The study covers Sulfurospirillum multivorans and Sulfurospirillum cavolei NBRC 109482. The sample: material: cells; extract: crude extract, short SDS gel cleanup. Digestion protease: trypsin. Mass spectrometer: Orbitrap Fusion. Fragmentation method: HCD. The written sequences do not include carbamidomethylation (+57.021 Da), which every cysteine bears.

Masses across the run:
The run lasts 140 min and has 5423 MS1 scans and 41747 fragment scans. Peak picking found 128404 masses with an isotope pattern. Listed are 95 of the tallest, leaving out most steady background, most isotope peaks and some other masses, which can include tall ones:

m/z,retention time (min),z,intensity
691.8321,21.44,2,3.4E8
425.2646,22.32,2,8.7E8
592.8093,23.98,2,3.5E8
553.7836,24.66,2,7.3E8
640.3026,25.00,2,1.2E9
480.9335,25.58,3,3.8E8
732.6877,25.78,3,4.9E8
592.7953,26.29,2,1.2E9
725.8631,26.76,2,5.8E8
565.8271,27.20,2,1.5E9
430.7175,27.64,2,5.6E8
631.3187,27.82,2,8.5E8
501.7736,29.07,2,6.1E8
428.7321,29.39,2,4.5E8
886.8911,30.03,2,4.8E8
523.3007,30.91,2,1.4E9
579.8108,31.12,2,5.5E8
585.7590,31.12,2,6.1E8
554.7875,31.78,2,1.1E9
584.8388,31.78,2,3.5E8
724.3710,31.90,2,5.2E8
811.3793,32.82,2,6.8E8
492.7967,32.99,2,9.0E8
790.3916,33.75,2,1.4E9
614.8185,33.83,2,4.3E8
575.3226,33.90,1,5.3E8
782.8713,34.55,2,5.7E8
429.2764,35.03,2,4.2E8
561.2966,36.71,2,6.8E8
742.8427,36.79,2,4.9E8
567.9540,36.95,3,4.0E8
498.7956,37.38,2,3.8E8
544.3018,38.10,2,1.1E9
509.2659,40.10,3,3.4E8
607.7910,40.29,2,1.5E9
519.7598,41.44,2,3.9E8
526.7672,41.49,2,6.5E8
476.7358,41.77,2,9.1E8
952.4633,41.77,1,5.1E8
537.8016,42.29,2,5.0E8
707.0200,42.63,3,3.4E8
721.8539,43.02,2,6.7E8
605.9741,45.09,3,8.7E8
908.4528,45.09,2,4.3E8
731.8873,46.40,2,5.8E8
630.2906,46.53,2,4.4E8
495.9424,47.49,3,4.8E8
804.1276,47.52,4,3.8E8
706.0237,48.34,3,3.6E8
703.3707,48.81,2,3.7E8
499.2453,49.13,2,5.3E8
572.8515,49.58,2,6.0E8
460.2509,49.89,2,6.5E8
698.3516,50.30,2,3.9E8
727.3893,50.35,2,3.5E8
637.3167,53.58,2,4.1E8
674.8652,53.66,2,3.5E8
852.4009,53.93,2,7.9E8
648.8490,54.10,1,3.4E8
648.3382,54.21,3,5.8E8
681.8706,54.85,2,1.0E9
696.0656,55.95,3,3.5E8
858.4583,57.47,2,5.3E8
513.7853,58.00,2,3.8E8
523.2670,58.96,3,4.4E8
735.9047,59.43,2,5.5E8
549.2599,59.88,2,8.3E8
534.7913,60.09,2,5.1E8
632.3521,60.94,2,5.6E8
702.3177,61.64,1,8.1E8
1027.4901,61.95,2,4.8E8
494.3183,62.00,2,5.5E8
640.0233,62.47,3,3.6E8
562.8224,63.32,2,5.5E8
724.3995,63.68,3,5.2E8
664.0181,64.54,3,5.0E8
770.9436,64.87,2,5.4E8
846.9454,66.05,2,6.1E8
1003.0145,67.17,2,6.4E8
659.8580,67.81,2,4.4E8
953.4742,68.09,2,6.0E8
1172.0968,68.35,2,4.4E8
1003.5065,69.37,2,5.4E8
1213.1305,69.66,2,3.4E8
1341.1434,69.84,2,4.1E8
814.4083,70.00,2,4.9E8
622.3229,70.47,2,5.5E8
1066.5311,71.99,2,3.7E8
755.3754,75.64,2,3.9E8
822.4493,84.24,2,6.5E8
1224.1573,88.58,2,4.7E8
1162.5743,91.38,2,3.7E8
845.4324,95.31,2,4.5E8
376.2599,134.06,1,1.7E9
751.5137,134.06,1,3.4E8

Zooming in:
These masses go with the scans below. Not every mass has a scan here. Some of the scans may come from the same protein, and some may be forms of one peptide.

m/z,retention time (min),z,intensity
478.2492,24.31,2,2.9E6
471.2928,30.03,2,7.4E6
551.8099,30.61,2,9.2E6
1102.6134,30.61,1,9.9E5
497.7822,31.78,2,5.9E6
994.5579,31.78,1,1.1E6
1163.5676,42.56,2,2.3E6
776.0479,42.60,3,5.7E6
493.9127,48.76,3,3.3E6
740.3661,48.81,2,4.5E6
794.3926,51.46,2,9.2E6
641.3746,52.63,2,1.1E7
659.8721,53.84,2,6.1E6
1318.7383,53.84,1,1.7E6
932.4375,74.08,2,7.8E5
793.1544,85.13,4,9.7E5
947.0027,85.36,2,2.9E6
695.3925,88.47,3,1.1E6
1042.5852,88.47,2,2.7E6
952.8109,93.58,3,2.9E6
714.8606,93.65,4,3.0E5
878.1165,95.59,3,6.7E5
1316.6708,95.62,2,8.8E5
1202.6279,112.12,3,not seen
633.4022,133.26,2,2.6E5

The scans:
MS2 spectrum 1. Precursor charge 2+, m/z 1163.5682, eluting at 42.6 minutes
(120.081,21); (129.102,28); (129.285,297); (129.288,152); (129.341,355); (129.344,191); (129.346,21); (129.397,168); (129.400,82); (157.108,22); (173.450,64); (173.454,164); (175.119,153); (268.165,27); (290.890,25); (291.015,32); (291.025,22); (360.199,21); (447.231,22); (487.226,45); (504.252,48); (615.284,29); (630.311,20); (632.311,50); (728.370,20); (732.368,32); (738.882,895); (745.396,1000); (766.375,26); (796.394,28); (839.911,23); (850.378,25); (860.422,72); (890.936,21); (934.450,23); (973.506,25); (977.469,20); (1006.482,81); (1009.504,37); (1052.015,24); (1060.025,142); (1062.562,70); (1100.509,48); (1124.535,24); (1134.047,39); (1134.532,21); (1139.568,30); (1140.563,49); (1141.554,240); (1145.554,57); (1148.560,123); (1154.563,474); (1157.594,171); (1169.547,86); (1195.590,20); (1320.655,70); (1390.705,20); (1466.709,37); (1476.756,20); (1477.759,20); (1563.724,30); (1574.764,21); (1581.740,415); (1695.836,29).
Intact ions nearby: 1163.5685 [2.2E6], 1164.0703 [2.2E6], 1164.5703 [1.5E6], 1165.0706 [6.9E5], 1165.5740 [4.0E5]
Peptide call: ATLSSSTSDRYPSLDLQGSGQR
Est. probability: 0.99
Peak labels: [(175.119, "y1+"), (360.199, "y3+"), (447.231, "y4+"), (504.252, "y5+"), (632.311, "y6+"), (745.396, "y7+"), (860.422, "y8+"), (973.506, "y9+"), (1157.594, "y11+"), (1320.655, "y12+"), (1476.756, "y13+"), (738.882, "y13++"), (796.394, "y14++"), (839.911, "y15++"), (977.469, "y18++"), (850.378, "b9+"), (1006.482, "b10+"), (1169.547, "b11+"), (1466.709, "b14+"), (1581.740, "b15+"), (157.108, "y1-H2O+"), (487.226, "y5-NH3+"), (615.284, "y6-NH3+"), (728.370, "y7-NH3+"), (1140.563, "y11-NH3+"), (1574.764, "y14-NH3+"), (268.165, "b3-H2O+"), (630.311, "b7-H2O+"), (1563.724, "b15-H2O+"), (1141.554, "a11+"), (1154.563, "p-H2O++"), (1477.759, "y13+ iso1")]

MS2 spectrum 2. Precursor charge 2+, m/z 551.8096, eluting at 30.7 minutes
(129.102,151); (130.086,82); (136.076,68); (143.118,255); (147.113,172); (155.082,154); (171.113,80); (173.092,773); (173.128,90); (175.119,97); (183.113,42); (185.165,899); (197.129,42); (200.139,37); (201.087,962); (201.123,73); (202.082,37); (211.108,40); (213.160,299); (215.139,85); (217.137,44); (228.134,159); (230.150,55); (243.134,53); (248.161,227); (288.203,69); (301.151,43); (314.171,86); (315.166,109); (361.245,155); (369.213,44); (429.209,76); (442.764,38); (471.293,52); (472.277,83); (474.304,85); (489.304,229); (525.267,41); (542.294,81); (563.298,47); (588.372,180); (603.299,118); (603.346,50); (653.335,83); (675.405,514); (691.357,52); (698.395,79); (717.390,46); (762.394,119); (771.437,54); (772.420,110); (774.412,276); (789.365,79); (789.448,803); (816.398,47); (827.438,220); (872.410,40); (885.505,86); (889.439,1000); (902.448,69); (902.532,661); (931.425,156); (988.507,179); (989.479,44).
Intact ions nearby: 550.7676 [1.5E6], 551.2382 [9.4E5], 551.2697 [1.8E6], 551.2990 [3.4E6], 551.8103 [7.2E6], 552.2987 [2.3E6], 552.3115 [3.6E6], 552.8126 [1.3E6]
Peptide call: AELNSVQITK
Est. probability: 0.99
Peak labels: [(147.113, "y1+"), (248.161, "y2+"), (361.245, "y3+"), (489.304, "y4+"), (588.372, "y5+"), (675.405, "y6+"), (789.448, "y7+"), (902.532, "y8+"), (201.087, "b2+"), (314.171, "b3+"), (129.102, "y1-H2O+"), (130.086, "y1-NH3+"), (230.150, "y2-H2O+"), (471.293, "y4-H2O+"), (472.277, "y4-NH3+"), (771.437, "y7-H2O+"), (772.420, "y7-NH3+"), (885.505, "y8-NH3+"), (442.764, "y8-H2O++"), (173.092, "a2+"), (197.129, "int. IT-H2O"), (200.139, "int. LN-CO"), (202.082, "int. NS"), (215.139, "int. IT"), (228.134, "int. LN"), (243.134, "int. EL"), (301.151, "int. NSV"), (315.166, "int. LNS"), (429.209, "int. NSVQ")]
Probable second peptide in the scan: IVDGNESVLR [z=2] - y1+ 175.119, b2+ 213.160, y2+ 288.203, y4+ 474.304, y5+ 603.346, y6+ 717.390, y7+ 774.412, y8+ 889.439, y9+ 988.507

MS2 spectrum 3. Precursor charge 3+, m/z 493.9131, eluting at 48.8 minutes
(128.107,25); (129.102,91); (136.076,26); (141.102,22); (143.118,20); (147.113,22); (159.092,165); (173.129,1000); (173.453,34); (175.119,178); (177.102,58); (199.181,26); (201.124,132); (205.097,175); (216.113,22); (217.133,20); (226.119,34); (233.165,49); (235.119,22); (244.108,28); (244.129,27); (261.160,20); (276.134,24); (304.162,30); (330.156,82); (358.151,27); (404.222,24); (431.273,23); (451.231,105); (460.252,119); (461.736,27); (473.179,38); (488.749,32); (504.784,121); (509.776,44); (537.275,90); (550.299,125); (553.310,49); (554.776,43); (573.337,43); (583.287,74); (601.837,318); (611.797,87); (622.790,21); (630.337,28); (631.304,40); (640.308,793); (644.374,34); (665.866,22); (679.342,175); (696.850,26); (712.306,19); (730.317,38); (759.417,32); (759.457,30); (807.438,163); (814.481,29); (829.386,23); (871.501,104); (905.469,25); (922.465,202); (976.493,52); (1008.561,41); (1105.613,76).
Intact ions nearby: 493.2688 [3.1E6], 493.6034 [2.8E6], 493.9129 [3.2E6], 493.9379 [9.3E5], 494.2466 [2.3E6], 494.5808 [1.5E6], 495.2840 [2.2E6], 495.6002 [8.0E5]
Peptide call: SLGGGWDKEVFER
Est. probability: 0.99
Peak labels: [(175.119, "y1+"), (304.162, "y2+"), (451.231, "y3+"), (226.119, "y3++"), (550.299, "y4+"), (679.342, "y5+"), (807.438, "y6+"), (404.222, "y6++"), (922.465, "y7+"), (461.736, "y7++"), (554.776, "y8++"), (583.287, "y9++"), (611.797, "y10++"), (640.308, "y11++"), (696.850, "y12++"), (201.124, "b2+"), (631.304, "y11-H2O++"), (173.129, "a2+"), (216.113, "int. GW-CO"), (244.108, "int. GW"), (244.129, "int. DK"), (358.151, "int. GGGW"), (159.092, "imm. W")]

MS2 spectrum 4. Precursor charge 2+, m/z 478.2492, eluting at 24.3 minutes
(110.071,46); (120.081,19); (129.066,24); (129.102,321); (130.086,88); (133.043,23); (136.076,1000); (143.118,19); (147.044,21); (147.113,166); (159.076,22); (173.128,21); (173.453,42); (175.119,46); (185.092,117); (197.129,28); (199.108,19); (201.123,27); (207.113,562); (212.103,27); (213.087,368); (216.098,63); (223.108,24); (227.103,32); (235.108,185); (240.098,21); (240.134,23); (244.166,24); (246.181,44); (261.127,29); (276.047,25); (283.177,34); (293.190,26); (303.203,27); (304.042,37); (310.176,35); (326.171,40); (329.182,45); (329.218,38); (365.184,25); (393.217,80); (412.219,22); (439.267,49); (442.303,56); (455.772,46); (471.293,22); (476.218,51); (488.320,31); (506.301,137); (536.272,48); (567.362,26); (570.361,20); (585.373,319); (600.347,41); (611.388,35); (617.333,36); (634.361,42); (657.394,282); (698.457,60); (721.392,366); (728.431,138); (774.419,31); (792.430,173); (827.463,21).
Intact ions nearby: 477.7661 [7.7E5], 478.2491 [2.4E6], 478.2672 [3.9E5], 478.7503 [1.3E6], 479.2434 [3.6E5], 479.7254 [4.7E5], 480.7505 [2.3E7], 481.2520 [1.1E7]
Peptide call: YASQLM(ox)VK
Est. probability: 0.99
Peak labels: [(147.113, "y1+"), (246.181, "y2+"), (393.217, "y3+"), (506.301, "y4+"), (634.361, "y5+"), (721.392, "y6+"), (792.430, "y7+"), (235.108, "b2+"), (129.102, "y1-H2O+"), (130.086, "y1-NH3+"), (329.218, "y3-CH4SO+"), (442.303, "y4-CH4SO+"), (570.361, "y5-CH4SO+"), (617.333, "y5-NH3+"), (657.394, "y6-CH4SO+"), (728.431, "y7-CH4SO+"), (774.419, "y7-H2O+"), (207.113, "a2+"), (159.076, "int. AS"), (216.098, "int. SQ"), (261.127, "int. LM(ox)"), (329.182, "int. SQL"), (476.218, "int. SQLM(ox)"), (136.076, "imm. Y")]

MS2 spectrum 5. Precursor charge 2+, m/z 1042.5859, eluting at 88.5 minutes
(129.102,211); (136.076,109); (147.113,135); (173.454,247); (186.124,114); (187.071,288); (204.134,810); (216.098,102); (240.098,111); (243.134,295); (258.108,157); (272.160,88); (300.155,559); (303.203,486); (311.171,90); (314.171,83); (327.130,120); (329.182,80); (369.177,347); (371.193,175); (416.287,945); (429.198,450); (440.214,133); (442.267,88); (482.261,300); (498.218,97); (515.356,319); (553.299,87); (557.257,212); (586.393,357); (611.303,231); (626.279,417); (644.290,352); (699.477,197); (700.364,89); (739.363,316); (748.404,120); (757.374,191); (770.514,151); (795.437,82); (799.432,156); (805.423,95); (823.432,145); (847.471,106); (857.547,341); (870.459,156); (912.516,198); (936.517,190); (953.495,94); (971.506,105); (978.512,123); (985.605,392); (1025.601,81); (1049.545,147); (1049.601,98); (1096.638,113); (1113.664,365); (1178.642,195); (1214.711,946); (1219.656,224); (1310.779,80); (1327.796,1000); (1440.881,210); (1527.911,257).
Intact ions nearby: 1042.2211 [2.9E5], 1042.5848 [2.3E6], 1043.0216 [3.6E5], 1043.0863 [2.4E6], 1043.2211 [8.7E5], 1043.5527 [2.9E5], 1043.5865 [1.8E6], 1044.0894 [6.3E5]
Peptide call: DALEQSILTQQSALAVLVGK
Est. probability: 0.99
Peak labels: [(147.113, "y1+"), (204.134, "y2+"), (303.203, "y3+"), (416.287, "y4+"), (515.356, "y5+"), (586.393, "y6+"), (699.477, "y7+"), (770.514, "y8+"), (857.547, "y9+"), (985.605, "y10+"), (1113.664, "y11+"), (1214.711, "y12+"), (1327.796, "y13+"), (1440.881, "y14+"), (1527.911, "y15+"), (187.071, "b2+"), (300.155, "b3+"), (429.198, "b4+"), (557.257, "b5+"), (644.290, "b6+"), (757.374, "b7+"), (870.459, "b8+"), (971.506, "b9+"), (129.102, "y1-H2O+"), (186.124, "y2-H2O+"), (1096.638, "y11-NH3+"), (1310.779, "y13-NH3+"), (626.279, "b6-H2O+"), (739.363, "b7-H2O+"), (953.495, "b9-H2O+"), (272.160, "a3+"), (216.098, "int. QS"), (240.098, "int. EQ-H2O"), (243.134, "int. LE"), (258.108, "int. EQ"), (311.171, "int. QSI-H2O"), (314.171, "int. ALE"), (329.182, "int. QSI"), (371.193, "int. LEQ"), (442.267, "int. QSIL")]

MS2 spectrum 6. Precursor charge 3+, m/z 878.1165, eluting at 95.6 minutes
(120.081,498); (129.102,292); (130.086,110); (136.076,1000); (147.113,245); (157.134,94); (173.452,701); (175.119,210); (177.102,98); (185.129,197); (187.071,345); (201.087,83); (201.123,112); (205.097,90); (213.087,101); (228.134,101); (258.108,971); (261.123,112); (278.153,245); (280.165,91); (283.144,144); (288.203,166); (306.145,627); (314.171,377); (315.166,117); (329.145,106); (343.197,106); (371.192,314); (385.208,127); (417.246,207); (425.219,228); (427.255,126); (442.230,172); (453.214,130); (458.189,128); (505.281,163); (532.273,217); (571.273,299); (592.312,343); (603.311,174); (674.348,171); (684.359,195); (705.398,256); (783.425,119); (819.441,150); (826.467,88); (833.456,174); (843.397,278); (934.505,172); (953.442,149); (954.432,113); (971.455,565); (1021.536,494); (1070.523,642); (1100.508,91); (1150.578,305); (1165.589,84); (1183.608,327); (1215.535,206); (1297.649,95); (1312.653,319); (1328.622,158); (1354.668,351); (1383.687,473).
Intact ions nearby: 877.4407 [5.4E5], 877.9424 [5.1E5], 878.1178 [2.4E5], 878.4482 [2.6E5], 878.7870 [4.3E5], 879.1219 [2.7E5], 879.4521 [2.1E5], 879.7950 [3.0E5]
Peptide call: AAYFPSISLSGALGFESTQLSNLMK
Est. probability: 0.99
Peak labels: [(147.113, "y1+"), (278.153, "y2+"), (505.281, "y4+"), (592.312, "y5+"), (705.398, "y6+"), (833.456, "y7+"), (934.505, "y8+"), (1021.536, "y9+"), (1150.578, "y10+"), (1297.649, "y11+"), (1354.668, "y12+"), (306.145, "b3+"), (453.214, "b4+"), (1165.589, "b12+"), (129.102, "y1-H2O+"), (130.086, "y1-NH3+"), (425.219, "a4+"), (315.166, "int. LSN"), (343.197, "int. TQL"), (385.208, "int. PSIS"), (120.081, "imm. F"), (136.076, "imm. Y")]

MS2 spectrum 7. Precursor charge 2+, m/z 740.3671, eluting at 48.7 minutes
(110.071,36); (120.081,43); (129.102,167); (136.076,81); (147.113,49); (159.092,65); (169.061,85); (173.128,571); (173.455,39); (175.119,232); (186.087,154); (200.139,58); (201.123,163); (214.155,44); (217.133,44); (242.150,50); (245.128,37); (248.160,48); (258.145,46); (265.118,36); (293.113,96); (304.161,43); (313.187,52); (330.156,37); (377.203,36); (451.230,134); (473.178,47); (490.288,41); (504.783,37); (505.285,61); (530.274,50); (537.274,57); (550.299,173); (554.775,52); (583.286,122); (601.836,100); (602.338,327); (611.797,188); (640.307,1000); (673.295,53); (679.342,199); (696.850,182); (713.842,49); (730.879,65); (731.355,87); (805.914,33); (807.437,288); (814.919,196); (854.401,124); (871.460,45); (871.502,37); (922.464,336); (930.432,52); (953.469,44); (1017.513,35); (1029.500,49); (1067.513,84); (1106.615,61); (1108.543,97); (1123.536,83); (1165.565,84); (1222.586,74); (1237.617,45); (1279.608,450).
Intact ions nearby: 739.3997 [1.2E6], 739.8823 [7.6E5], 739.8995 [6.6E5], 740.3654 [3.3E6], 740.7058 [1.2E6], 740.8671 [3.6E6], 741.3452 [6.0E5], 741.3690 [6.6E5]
The same neutral mass as scan 3, at another charge and at about the same time. The peaks in common include scan 3's y5+, y6+, y7+, y8++, y9++, y10++, y11++ and y12++.
Peptide call: SLGGGWDKEVFER
Est. probability: 0.99
Peak labels: [(175.119, "y1+"), (304.161, "y2+"), (451.230, "y3+"), (550.299, "y4+"), (679.342, "y5+"), (807.437, "y6+"), (922.464, "y7+"), (1108.543, "y8+"), (554.775, "y8++"), (1165.565, "y9+"), (583.286, "y9++"), (1222.586, "y10+"), (611.797, "y10++"), (1279.608, "y11+"), (640.307, "y11++"), (696.850, "y12++"), (201.123, "b2+"), (258.145, "b3+"), (673.295, "b7+"), (930.432, "b9+"), (1029.500, "b10+"), (173.128, "a2+"), (731.355, "p-H2O++"), (120.081, "imm. F"), (159.092, "imm. W")]

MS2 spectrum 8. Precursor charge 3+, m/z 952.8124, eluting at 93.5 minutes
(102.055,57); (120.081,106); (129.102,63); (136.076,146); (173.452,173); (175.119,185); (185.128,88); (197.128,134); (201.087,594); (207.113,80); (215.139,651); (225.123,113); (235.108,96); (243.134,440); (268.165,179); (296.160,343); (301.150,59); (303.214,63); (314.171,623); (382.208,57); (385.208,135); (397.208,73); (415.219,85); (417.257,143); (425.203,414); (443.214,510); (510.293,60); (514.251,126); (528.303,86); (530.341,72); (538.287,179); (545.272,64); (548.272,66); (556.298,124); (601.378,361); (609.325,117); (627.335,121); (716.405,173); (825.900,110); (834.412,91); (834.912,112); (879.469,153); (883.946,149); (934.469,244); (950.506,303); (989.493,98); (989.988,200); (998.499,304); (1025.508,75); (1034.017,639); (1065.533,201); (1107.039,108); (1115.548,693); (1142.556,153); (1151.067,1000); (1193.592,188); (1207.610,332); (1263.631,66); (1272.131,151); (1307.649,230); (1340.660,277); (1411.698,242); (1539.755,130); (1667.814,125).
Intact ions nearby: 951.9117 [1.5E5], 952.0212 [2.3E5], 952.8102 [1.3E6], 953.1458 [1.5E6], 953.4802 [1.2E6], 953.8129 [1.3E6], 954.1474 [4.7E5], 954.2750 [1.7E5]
Peptide call: ELAEIAYAQTVQQAFQDAYDALNKR
Est. probability: 0.99
Peak labels: [(175.119, "y1+"), (303.214, "y2+"), (417.257, "y3+"), (530.341, "y4+"), (601.378, "y5+"), (716.405, "y6+"), (879.469, "y7+"), (950.506, "y8+"), (1065.533, "y9+"), (1193.592, "y10+"), (1340.660, "y11+"), (1411.698, "y12+"), (1539.755, "y13+"), (1667.814, "y14+"), (834.412, "y14++"), (883.946, "y15++"), (934.469, "y16++"), (998.499, "y17++"), (1034.017, "y18++"), (1115.548, "y19++"), (1151.067, "y20++"), (1207.610, "y21++"), (1272.131, "y22++"), (1307.649, "y23++"), (243.134, "b2+"), (314.171, "b3+"), (443.214, "b4+"), (556.298, "b5+"), (627.335, "b6+"), (989.493, "b9+"), (825.900, "y14-NH3++"), (989.988, "y17-NH3++"), (1025.508, "y18-NH3++"), (1107.039, "y19-NH3++"), (1142.556, "y20-NH3++"), (225.123, "b2-H2O+"), (296.160, "b3-H2O+"), (425.203, "b4-H2O+"), (538.287, "b5-H2O+"), (609.325, "b6-H2O+"), (102.055, "a1+"), (215.139, "a2+"), (415.219, "a4+"), (528.303, "a5+"), (185.128, "int. LA"), (201.087, "int. AE"), (207.113, "int. AY-CO"), (235.108, "int. AY"), (301.150, "int. AQT"), (385.208, "int. AEIA"), (120.081, "imm. F"), (136.076, "imm. Y"), (834.912, "y14++ iso1")]

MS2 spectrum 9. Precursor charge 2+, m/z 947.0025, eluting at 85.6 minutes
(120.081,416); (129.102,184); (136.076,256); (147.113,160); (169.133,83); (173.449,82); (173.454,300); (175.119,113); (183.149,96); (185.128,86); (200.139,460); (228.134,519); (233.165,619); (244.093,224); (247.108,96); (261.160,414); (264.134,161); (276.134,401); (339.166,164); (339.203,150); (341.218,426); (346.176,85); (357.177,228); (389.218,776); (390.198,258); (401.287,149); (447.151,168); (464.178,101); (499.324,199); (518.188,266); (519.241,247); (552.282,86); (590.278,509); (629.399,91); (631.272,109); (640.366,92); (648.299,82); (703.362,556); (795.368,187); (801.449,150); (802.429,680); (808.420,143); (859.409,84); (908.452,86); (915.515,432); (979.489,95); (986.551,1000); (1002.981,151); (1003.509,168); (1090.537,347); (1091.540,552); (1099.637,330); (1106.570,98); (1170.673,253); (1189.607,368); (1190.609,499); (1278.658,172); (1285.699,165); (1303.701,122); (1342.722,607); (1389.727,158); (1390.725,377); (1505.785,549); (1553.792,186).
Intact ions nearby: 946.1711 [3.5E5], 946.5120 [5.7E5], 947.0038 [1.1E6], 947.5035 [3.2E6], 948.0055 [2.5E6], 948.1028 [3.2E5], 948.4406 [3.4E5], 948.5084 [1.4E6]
Peptide call: NILYSIVSSDGDIDLLR
Est. probability: 0.99
Peak labels: [(175.119, "y1+"), (401.287, "y3+"), (629.399, "y5+"), (801.449, "y7+"), (1003.509, "y9+"), (1090.537, "y10+"), (1189.607, "y11+"), (1389.727, "y13+"), (228.134, "b2+"), (341.218, "b3+"), (200.139, "a2+"), (136.076, "imm. Y"), (1190.609, "y11+ iso1")]

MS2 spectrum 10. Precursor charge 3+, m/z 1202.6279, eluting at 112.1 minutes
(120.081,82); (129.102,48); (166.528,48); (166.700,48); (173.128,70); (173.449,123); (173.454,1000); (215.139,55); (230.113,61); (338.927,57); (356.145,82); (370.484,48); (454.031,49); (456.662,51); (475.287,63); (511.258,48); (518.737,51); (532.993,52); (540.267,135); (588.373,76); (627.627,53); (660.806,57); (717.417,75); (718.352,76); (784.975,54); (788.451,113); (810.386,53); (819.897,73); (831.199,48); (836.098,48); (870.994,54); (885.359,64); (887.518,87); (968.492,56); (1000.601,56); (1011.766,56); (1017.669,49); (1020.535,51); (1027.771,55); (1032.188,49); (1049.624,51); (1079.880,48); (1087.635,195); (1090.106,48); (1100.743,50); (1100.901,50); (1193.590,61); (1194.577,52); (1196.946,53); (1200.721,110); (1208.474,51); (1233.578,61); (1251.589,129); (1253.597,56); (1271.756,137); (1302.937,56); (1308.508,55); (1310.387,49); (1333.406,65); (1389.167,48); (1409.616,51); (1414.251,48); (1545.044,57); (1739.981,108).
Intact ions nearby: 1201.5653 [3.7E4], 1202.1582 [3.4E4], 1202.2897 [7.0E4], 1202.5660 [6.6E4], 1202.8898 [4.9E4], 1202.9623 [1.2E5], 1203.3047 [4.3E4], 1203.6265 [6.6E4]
Peptide call: unassigned

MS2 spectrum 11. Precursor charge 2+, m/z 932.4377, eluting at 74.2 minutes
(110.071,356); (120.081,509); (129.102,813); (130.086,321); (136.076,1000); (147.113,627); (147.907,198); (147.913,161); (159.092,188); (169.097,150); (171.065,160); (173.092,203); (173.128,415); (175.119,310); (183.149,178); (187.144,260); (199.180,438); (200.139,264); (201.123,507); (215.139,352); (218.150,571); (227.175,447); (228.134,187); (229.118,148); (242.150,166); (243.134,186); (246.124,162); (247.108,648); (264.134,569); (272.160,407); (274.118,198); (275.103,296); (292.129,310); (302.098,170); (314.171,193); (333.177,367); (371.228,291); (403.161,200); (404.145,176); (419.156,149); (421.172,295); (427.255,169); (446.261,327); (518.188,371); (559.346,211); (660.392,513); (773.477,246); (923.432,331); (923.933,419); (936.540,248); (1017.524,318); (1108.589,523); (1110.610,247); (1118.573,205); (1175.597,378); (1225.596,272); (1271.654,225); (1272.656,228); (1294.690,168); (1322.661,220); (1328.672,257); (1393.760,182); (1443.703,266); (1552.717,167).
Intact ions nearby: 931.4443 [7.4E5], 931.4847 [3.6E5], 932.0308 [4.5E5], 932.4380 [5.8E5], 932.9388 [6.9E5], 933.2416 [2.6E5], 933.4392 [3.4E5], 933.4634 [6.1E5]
Peptide call: QYEN(deam)GYGDYLTLLDAK
Est. probability: 0.90
Peak labels: [(147.113, "y1+"), (218.150, "y2+"), (333.177, "y3+"), (446.261, "y4+"), (559.346, "y5+"), (660.392, "y6+"), (773.477, "y7+"), (936.540, "y8+"), (1108.589, "y10+"), (1271.654, "y11+"), (1328.672, "y12+"), (1443.703, "y13+"), (292.129, "b2+"), (421.172, "b3+"), (129.102, "y1-H2O+"), (130.086, "y1-NH3+"), (200.139, "y2-H2O+"), (201.123, "y2-NH3+"), (274.118, "b2-H2O+"), (275.103, "b2-NH3+"), (403.161, "b3-H2O+"), (404.145, "b3-NH3+"), (518.188, "b4-H2O+"), (264.134, "a2+"), (923.432, "p-H2O++"), (187.144, "int. LT-CO"), (199.180, "int. LL-CO"), (215.139, "int. LT"), (227.175, "int. LL"), (229.118, "int. LD"), (302.098, "int. EN(deam)G"), (136.076, "imm. Y"), (923.933, "p-H2O++ iso1"), (1272.656, "y11+ iso1")]

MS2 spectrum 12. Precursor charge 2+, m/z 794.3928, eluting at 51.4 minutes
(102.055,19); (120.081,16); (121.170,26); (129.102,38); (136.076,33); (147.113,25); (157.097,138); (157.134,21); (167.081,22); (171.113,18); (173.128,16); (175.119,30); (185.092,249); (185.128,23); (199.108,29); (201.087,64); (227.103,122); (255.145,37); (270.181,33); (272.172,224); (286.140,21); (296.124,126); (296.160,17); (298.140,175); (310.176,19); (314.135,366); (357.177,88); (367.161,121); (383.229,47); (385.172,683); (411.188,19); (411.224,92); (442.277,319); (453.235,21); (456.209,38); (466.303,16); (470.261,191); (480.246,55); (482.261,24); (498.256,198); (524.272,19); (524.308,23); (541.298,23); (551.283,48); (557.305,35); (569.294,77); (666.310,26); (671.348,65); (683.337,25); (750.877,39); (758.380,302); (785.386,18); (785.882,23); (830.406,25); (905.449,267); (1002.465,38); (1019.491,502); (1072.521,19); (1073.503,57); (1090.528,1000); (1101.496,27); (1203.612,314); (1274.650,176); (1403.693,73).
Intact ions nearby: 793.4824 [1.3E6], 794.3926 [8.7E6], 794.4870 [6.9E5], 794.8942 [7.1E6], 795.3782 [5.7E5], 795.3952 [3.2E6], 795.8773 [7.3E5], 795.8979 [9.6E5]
Peptide call: SPEAIANFSNDGLPR
Est. probability: 0.99
Peak labels: [(175.119, "y1+"), (272.172, "y2+"), (442.277, "y4+"), (557.305, "y5+"), (671.348, "y6+"), (758.380, "y7+"), (905.449, "y8+"), (1019.491, "y9+"), (1090.528, "y10+"), (1203.612, "y11+"), (1274.650, "y12+"), (1403.693, "y13+"), (750.877, "y14++"), (185.092, "b2+"), (314.135, "b3+"), (385.172, "b4+"), (498.256, "b5+"), (569.294, "b6+"), (683.337, "b7+"), (830.406, "b8+"), (255.145, "y2-NH3+"), (1002.465, "y9-NH3+"), (1072.521, "y10-H2O+"), (1073.503, "y10-NH3+"), (167.081, "b2-H2O+"), (296.124, "b3-H2O+"), (367.161, "b4-H2O+"), (480.246, "b5-H2O+"), (551.283, "b6-H2O+"), (666.310, "b7-NH3+"), (157.097, "a2+"), (286.140, "a3+"), (357.177, "a4+"), (470.261, "a5+"), (541.298, "a6+"), (785.386, "p-H2O++"), (785.882, "p-NH3++"), (157.134, "int. AI-CO"), (171.113, "int. GL"), (185.128, "int. AI"), (199.108, "int. PE-CO"), (201.087, "int. EA"), (227.103, "int. PE"), (298.140, "int. PEA"), (411.224, "int. PEAI"), (482.261, "int. PEAIA"), (102.055, "imm. E"), (120.081, "imm. F")]

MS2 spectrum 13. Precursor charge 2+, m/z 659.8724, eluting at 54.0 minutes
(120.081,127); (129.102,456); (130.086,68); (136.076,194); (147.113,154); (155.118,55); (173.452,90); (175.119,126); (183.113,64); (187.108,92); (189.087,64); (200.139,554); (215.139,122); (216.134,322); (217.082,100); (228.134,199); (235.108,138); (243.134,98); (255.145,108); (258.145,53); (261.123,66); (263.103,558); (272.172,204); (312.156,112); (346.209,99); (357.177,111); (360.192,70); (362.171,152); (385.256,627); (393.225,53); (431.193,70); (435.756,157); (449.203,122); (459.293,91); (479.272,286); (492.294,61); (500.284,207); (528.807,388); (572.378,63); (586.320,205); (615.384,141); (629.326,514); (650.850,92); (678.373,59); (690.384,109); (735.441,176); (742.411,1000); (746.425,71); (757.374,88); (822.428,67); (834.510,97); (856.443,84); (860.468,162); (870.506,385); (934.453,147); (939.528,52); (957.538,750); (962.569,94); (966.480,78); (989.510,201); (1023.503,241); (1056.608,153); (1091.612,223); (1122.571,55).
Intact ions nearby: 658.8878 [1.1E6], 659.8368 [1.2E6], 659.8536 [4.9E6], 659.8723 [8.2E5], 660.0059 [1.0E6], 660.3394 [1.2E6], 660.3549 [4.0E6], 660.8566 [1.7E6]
Peptide call: NIEQVYLLAQK
Est. probability: 0.99
Peak labels: [(147.113, "y1+"), (346.209, "y3+"), (459.293, "y4+"), (572.378, "y5+"), (735.441, "y6+"), (834.510, "y7+"), (962.569, "y8+"), (1091.612, "y9+"), (228.134, "b2+"), (357.177, "b3+"), (129.102, "y1-H2O+"), (130.086, "y1-NH3+"), (258.145, "y2-NH3+"), (200.139, "a2+"), (136.076, "imm. Y")]

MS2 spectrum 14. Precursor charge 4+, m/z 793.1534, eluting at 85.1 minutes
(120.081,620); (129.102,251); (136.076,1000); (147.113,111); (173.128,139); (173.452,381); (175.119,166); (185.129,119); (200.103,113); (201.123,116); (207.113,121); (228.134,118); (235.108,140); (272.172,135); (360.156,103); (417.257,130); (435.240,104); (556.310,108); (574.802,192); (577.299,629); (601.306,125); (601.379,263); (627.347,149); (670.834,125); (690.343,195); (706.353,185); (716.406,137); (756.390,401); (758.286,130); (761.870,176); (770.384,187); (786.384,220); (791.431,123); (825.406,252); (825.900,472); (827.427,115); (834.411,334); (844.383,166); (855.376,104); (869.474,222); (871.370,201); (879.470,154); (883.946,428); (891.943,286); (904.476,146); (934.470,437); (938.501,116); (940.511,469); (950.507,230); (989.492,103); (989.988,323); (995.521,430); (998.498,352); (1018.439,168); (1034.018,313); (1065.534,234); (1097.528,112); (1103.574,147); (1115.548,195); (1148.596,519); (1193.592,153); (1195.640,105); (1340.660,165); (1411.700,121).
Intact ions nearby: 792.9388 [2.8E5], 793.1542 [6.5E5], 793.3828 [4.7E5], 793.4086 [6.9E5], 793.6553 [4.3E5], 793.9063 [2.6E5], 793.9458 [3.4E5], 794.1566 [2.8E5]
Compared with scan 8, the neutral mass is about 313.17 Da heavier. Shared peaks include scan 8's y11+, y12+, y14++, y15++, y16++, y17++, y18++ and y19++. Shifted by that mass: that scan's b2+ to 556.310 (b5+ here), b3+ to 627.347 (b6+ here), b4+ to 756.390 (b7+ here), b5+ to 869.474 (b8+ here), b6+ to 940.511 (b9+ here).
Peptide call: ANKELAEIAYAQTVQQAFQDAYDALNKR
Est. probability: 0.99
Peak labels: [(175.119, "y1+"), (417.257, "y3+"), (601.379, "y5+"), (716.406, "y6+"), (879.470, "y7+"), (950.507, "y8+"), (1065.534, "y9+"), (1193.592, "y10+"), (1340.660, "y11+"), (670.834, "y11++"), (1411.700, "y12+"), (706.353, "y12++"), (770.384, "y13++"), (834.411, "y14++"), (883.946, "y15++"), (934.470, "y16++"), (998.498, "y17++"), (1034.018, "y18++"), (1115.548, "y19++"), (556.310, "b5+"), (627.347, "b6+"), (756.390, "b7+"), (869.474, "b8+"), (435.240, "b8++"), (940.511, "b9+"), (1103.574, "b10+"), (761.870, "y13-NH3++"), (825.406, "y14-H2O++"), (825.900, "y14-NH3++"), (989.492, "y17-H2O++"), (989.988, "y17-NH3++"), (173.128, "int. TV-CO"), (185.129, "int. LA"), (200.103, "int. AQ"), (201.123, "int. TV"), (207.113, "int. AY-CO"), (228.134, "int. VQ"), (235.108, "int. AY"), (120.081, "imm. F"), (136.076, "imm. Y")]

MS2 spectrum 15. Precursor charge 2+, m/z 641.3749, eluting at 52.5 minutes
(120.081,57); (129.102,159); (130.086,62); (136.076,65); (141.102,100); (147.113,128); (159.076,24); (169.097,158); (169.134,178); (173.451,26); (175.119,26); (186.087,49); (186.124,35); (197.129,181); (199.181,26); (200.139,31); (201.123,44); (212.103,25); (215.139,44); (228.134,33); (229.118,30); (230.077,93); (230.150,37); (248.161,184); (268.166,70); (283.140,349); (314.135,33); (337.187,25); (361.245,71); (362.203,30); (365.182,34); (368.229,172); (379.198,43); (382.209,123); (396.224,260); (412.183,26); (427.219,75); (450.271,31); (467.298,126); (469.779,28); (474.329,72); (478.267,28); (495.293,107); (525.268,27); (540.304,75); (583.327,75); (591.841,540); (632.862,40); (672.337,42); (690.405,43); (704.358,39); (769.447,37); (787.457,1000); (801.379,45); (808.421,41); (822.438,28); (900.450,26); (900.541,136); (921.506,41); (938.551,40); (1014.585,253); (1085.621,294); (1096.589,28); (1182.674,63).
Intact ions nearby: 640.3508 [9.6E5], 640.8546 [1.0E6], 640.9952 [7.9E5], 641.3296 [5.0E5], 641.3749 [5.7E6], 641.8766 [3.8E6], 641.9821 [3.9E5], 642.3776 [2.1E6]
Peptide call: VPANLPSELLTK
Est. probability: 0.99
Peak labels: [(147.113, "y1+"), (248.161, "y2+"), (361.245, "y3+"), (474.329, "y4+"), (690.405, "y6+"), (787.457, "y7+"), (900.541, "y8+"), (1014.585, "y9+"), (1085.621, "y10+"), (1182.674, "y11+"), (591.841, "y11++"), (197.129, "b2+"), (268.166, "b3+"), (382.209, "b4+"), (495.293, "b5+"), (808.421, "b8+"), (921.506, "b9+"), (129.102, "y1-H2O+"), (130.086, "y1-NH3+"), (230.150, "y2-H2O+"), (769.447, "y7-H2O+"), (583.327, "y11-NH3++"), (365.182, "b4-NH3+"), (478.267, "b5-NH3+"), (169.134, "a2+"), (467.298, "a5+"), (632.862, "p-NH3++"), (141.102, "int. PA-CO"), (169.097, "int. PA"), (186.087, "int. AN"), (200.139, "int. NL-CO"), (215.139, "int. LT"), (228.134, "int. NL"), (283.140, "int. PAN"), (314.135, "int. PSE"), (396.224, "int. PANL"), (427.219, "int. LPSE"), (540.304, "int. PSELL")]

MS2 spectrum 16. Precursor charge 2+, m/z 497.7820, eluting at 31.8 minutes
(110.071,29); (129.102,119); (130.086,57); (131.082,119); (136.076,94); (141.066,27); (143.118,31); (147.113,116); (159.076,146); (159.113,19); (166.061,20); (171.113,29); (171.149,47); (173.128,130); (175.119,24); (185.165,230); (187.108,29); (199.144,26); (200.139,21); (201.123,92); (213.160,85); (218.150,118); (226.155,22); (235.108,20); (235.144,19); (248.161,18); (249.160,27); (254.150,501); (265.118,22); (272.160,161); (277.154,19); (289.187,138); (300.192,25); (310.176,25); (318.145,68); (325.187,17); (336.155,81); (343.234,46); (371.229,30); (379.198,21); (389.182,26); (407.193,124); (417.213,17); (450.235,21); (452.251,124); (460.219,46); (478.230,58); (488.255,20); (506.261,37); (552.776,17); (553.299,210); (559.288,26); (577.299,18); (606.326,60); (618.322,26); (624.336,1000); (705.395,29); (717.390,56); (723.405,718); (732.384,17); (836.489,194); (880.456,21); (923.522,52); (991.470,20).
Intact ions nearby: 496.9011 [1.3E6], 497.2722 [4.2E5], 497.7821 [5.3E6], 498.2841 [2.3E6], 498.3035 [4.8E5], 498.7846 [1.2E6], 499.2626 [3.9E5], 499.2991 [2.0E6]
Peptide call: ASLVATYAAK
Est. probability: 0.99
Peak labels: [(147.113, "y1+"), (218.150, "y2+"), (289.187, "y3+"), (452.251, "y4+"), (553.299, "y5+"), (277.154, "y5++"), (624.336, "y6+"), (723.405, "y7+"), (836.489, "y8+"), (923.522, "y9+"), (159.076, "b2+"), (272.160, "b3+"), (371.229, "b4+"), (129.102, "y1-H2O+"), (130.086, "y1-NH3+"), (200.139, "y2-H2O+"), (201.123, "y2-NH3+"), (606.326, "y6-H2O+"), (705.395, "y7-H2O+"), (141.066, "b2-H2O+"), (254.150, "b3-H2O+"), (131.082, "a2+"), (343.234, "a4+"), (143.118, "int. VA-CO"), (171.113, "int. VA"), (185.165, "int. LV-CO"), (213.160, "int. LV"), (235.108, "int. YA"), (265.118, "int. TY"), (300.192, "int. SLV"), (318.145, "int. ATY-H2O"), (336.155, "int. ATY"), (407.193, "int. ATYA"), (136.076, "imm. Y")]

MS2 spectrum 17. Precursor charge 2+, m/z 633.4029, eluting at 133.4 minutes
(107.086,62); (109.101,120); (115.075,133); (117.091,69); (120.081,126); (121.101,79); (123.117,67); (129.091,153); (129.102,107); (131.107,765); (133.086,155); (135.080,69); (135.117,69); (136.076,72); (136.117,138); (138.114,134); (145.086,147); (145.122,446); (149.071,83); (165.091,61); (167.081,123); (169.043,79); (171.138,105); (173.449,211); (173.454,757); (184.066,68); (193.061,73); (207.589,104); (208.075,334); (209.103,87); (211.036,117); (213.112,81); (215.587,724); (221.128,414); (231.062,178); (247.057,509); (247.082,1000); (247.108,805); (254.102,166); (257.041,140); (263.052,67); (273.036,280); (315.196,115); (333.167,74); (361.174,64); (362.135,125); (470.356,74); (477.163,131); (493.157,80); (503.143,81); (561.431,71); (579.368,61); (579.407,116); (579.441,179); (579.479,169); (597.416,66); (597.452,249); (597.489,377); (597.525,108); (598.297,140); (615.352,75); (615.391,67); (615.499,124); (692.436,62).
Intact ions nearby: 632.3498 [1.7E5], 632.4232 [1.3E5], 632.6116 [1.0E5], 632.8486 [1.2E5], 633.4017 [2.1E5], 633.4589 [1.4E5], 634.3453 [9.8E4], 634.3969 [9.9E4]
Peptide call: unassigned

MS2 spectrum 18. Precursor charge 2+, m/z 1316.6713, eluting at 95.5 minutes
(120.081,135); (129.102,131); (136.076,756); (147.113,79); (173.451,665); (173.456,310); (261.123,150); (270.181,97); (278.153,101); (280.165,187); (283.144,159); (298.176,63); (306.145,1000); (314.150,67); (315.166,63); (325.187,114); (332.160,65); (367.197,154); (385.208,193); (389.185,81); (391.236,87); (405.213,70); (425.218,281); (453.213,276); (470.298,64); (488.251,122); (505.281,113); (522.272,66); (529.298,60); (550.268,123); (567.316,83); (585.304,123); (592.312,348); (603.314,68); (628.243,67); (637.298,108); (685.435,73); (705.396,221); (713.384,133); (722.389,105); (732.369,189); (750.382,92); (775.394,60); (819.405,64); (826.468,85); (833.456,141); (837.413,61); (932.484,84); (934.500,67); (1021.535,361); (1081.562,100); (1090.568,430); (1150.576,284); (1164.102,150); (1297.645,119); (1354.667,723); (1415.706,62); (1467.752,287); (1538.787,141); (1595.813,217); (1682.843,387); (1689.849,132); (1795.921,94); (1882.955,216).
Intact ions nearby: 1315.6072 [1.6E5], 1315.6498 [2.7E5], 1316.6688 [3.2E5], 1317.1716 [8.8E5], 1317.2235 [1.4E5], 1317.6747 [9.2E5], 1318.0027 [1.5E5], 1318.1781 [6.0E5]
The same neutral mass as scan 6, at another charge and at about the same time. Recurring here: that scan's y5+, y6+, y7+, y8+, y9+, y10+, y11+ and y12+.
Peptide call: AAYFPSISLSGALGFESTQLSNLMK
Est. probability: 0.99
Peak labels: [(147.113, "y1+"), (278.153, "y2+"), (391.236, "y3+"), (505.281, "y4+"), (592.312, "y5+"), (705.396, "y6+"), (833.456, "y7+"), (934.500, "y8+"), (1021.535, "y9+"), (1150.576, "y10+"), (1297.645, "y11+"), (1354.667, "y12+"), (1467.752, "y13+"), (1538.787, "y14+"), (1595.813, "y15+"), (1682.843, "y16+"), (1795.921, "y17+"), (1882.955, "y18+"), (1090.568, "y21++"), (1164.102, "y22++"), (306.145, "b3+"), (453.213, "b4+"), (550.268, "b5+"), (637.298, "b6+"), (750.382, "b7+"), (837.413, "b8+"), (129.102, "y1-H2O+"), (261.123, "y2-NH3+"), (488.251, "y4-NH3+"), (1081.562, "y21-H2O++"), (732.369, "b7-H2O+"), (819.405, "b8-H2O+"), (932.484, "b9-H2O+"), (425.218, "a4+"), (522.272, "a5+"), (722.389, "a7+"), (280.165, "int. PSI-H2O"), (298.176, "int. PSI"), (314.150, "int. FPS-H2O"), (315.166, "int. LSN"), (332.160, "int. FPS"), (385.208, "int. PSIS"), (120.081, "imm. F"), (136.076, "imm. Y")]

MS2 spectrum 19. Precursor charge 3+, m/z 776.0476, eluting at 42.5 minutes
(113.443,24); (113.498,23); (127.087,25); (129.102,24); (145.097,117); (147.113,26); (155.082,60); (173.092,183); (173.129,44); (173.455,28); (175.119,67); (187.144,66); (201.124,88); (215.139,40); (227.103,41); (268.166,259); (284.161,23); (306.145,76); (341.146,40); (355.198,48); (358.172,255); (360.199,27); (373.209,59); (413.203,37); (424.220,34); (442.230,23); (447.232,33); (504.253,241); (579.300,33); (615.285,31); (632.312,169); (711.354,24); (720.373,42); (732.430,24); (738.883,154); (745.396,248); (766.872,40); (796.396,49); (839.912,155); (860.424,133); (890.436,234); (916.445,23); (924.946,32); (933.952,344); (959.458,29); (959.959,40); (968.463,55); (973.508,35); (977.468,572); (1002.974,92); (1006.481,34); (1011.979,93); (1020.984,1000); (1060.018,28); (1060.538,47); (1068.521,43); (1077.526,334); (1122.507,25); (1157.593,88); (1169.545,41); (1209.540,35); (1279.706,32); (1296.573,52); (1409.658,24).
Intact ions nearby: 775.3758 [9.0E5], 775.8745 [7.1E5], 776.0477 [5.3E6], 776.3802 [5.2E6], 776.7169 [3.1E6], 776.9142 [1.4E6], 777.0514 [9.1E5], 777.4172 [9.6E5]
The same neutral mass as scan 1, in a different charge state and at about the same time. Recurring here: that scan's y7+, y8+, y9+, y11+, y13++, y14++, y15++ and y18++.
Peptide call: ATLSSSTSDRYPSLDLQGSGQR
Est. probability: 0.99
Peak labels: [(175.119, "y1+"), (360.199, "y3+"), (447.232, "y4+"), (504.253, "y5+"), (632.312, "y6+"), (745.396, "y7+"), (860.424, "y8+"), (973.508, "y9+"), (1060.538, "y10+"), (1157.593, "y11+"), (579.300, "y11++"), (738.883, "y13++"), (796.396, "y14++"), (839.912, "y15++"), (890.436, "y16++"), (933.952, "y17++"), (977.468, "y18++"), (1020.984, "y19++"), (1077.526, "y20++"), (173.092, "b2+"), (373.209, "b4+"), (1006.481, "b10+"), (1169.545, "b11+"), (615.285, "y6-NH3+"), (924.946, "y17-H2O++"), (968.463, "y18-H2O++"), (1011.979, "y19-H2O++"), (1068.521, "y20-H2O++"), (155.082, "b2-H2O+"), (268.166, "b3-H2O+"), (355.198, "b4-H2O+"), (442.230, "b5-H2O+"), (145.097, "a2+"), (173.129, "int. LS-CO"), (187.144, "int. TL-CO"), (201.124, "int. LS"), (215.139, "int. TL"), (413.203, "int. PSLD")]

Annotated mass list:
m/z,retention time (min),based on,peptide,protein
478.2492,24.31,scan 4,YASQLM(ox)VK,Signal-transduction protein with 2 CBS domains (A0AA86E1T2)
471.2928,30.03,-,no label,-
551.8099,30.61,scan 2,AELNSVQITK,"RND efflux system, outer membrane lipoprotein, CmeC (A0AA86AN05)"
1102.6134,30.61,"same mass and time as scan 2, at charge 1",AELNSVQITK,"RND efflux system, outer membrane lipoprotein, CmeC (A0AA86AN05)"
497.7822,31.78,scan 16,ASLVATYAAK,"RND efflux system, outer membrane lipoprotein, CmeC (A0AA86AN05)"
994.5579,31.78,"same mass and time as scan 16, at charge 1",ASLVATYAAK,"RND efflux system, outer membrane lipoprotein, CmeC (A0AA86AN05)"
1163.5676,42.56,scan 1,ATLSSSTSDRYPSLDLQGSGQR,"RND efflux system, outer membrane lipoprotein, CmeC (A0AA86AN05)"
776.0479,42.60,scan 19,ATLSSSTSDRYPSLDLQGSGQR,"RND efflux system, outer membrane lipoprotein, CmeC (A0AA86AN05)"
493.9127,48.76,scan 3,SLGGGWDKEVFER,"RND efflux system, outer membrane lipoprotein, CmeC (A0AA86AN05)"
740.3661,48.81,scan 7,SLGGGWDKEVFER,"RND efflux system, outer membrane lipoprotein, CmeC (A0AA86AN05)"
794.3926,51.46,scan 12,SPEAIANFSNDGLPR,"RND efflux system, outer membrane lipoprotein, CmeC (A0AA86AN05)"
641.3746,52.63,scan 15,VPANLPSELLTK,"RND efflux system, outer membrane lipoprotein, CmeC (A0AA86AN05)"
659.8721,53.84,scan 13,NIEQVYLLAQK,"RND efflux system, outer membrane lipoprotein, CmeC (A0AA86AN05)"
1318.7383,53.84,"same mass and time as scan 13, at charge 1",NIEQVYLLAQK,"RND efflux system, outer membrane lipoprotein, CmeC (A0AA86AN05)"
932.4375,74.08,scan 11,QYEN(deam)GYGDYLTLLDAK,"RND efflux system, outer membrane lipoprotein, CmeC (A0AA86AN05)"
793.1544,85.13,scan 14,ANKELAEIAYAQTVQQAFQDAYDALNKR,"RND efflux system, outer membrane lipoprotein, CmeC (A0AA86AN05)"
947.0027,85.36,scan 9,NILYSIVSSDGDIDLLR,Signal-transduction protein with 2 CBS domains (A0AA86E1T2)
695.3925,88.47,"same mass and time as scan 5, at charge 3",DALEQSILTQQSALAVLVGK,"RND efflux system, outer membrane lipoprotein, CmeC (A0AA86AN05)"
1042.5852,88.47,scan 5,DALEQSILTQQSALAVLVGK,"RND efflux system, outer membrane lipoprotein, CmeC (A0AA86AN05)"
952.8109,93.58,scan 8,ELAEIAYAQTVQQAFQDAYDALNKR,"RND efflux system, outer membrane lipoprotein, CmeC (A0AA86AN05)"
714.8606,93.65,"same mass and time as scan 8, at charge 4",ELAEIAYAQTVQQAFQDAYDALNKR,"RND efflux system, outer membrane lipoprotein, CmeC (A0AA86AN05)"
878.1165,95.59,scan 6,AAYFPSISLSGALGFESTQLSNLMK,"RND efflux system, outer membrane lipoprotein, CmeC (A0AA86AN05)"
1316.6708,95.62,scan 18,AAYFPSISLSGALGFESTQLSNLMK,"RND efflux system, outer membrane lipoprotein, CmeC (A0AA86AN05)"
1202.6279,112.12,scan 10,no label,-
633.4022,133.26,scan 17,no label,-

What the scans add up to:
- Scans 1, 2, 3, 5, 6, 7, 8, 11, 12, 13, 14, 15, 16, 18 and 19: 12 peptides of RND efflux system, outer membrane lipoprotein, CmeC (SMUL_1361, A0AA86AN05). These scans cover residues 84-105, 149-158, 219-263, 271-282, 305-329, 360-387, 403-429 and 456-468 of its 473 residues.
- Scans 4 and 9: 2 peptides of Signal-transduction protein with 2 CBS domains (SMUL_0834, A0AA86E1T2). These scans cover residues 54-70 and 90-97 of its 132 residues.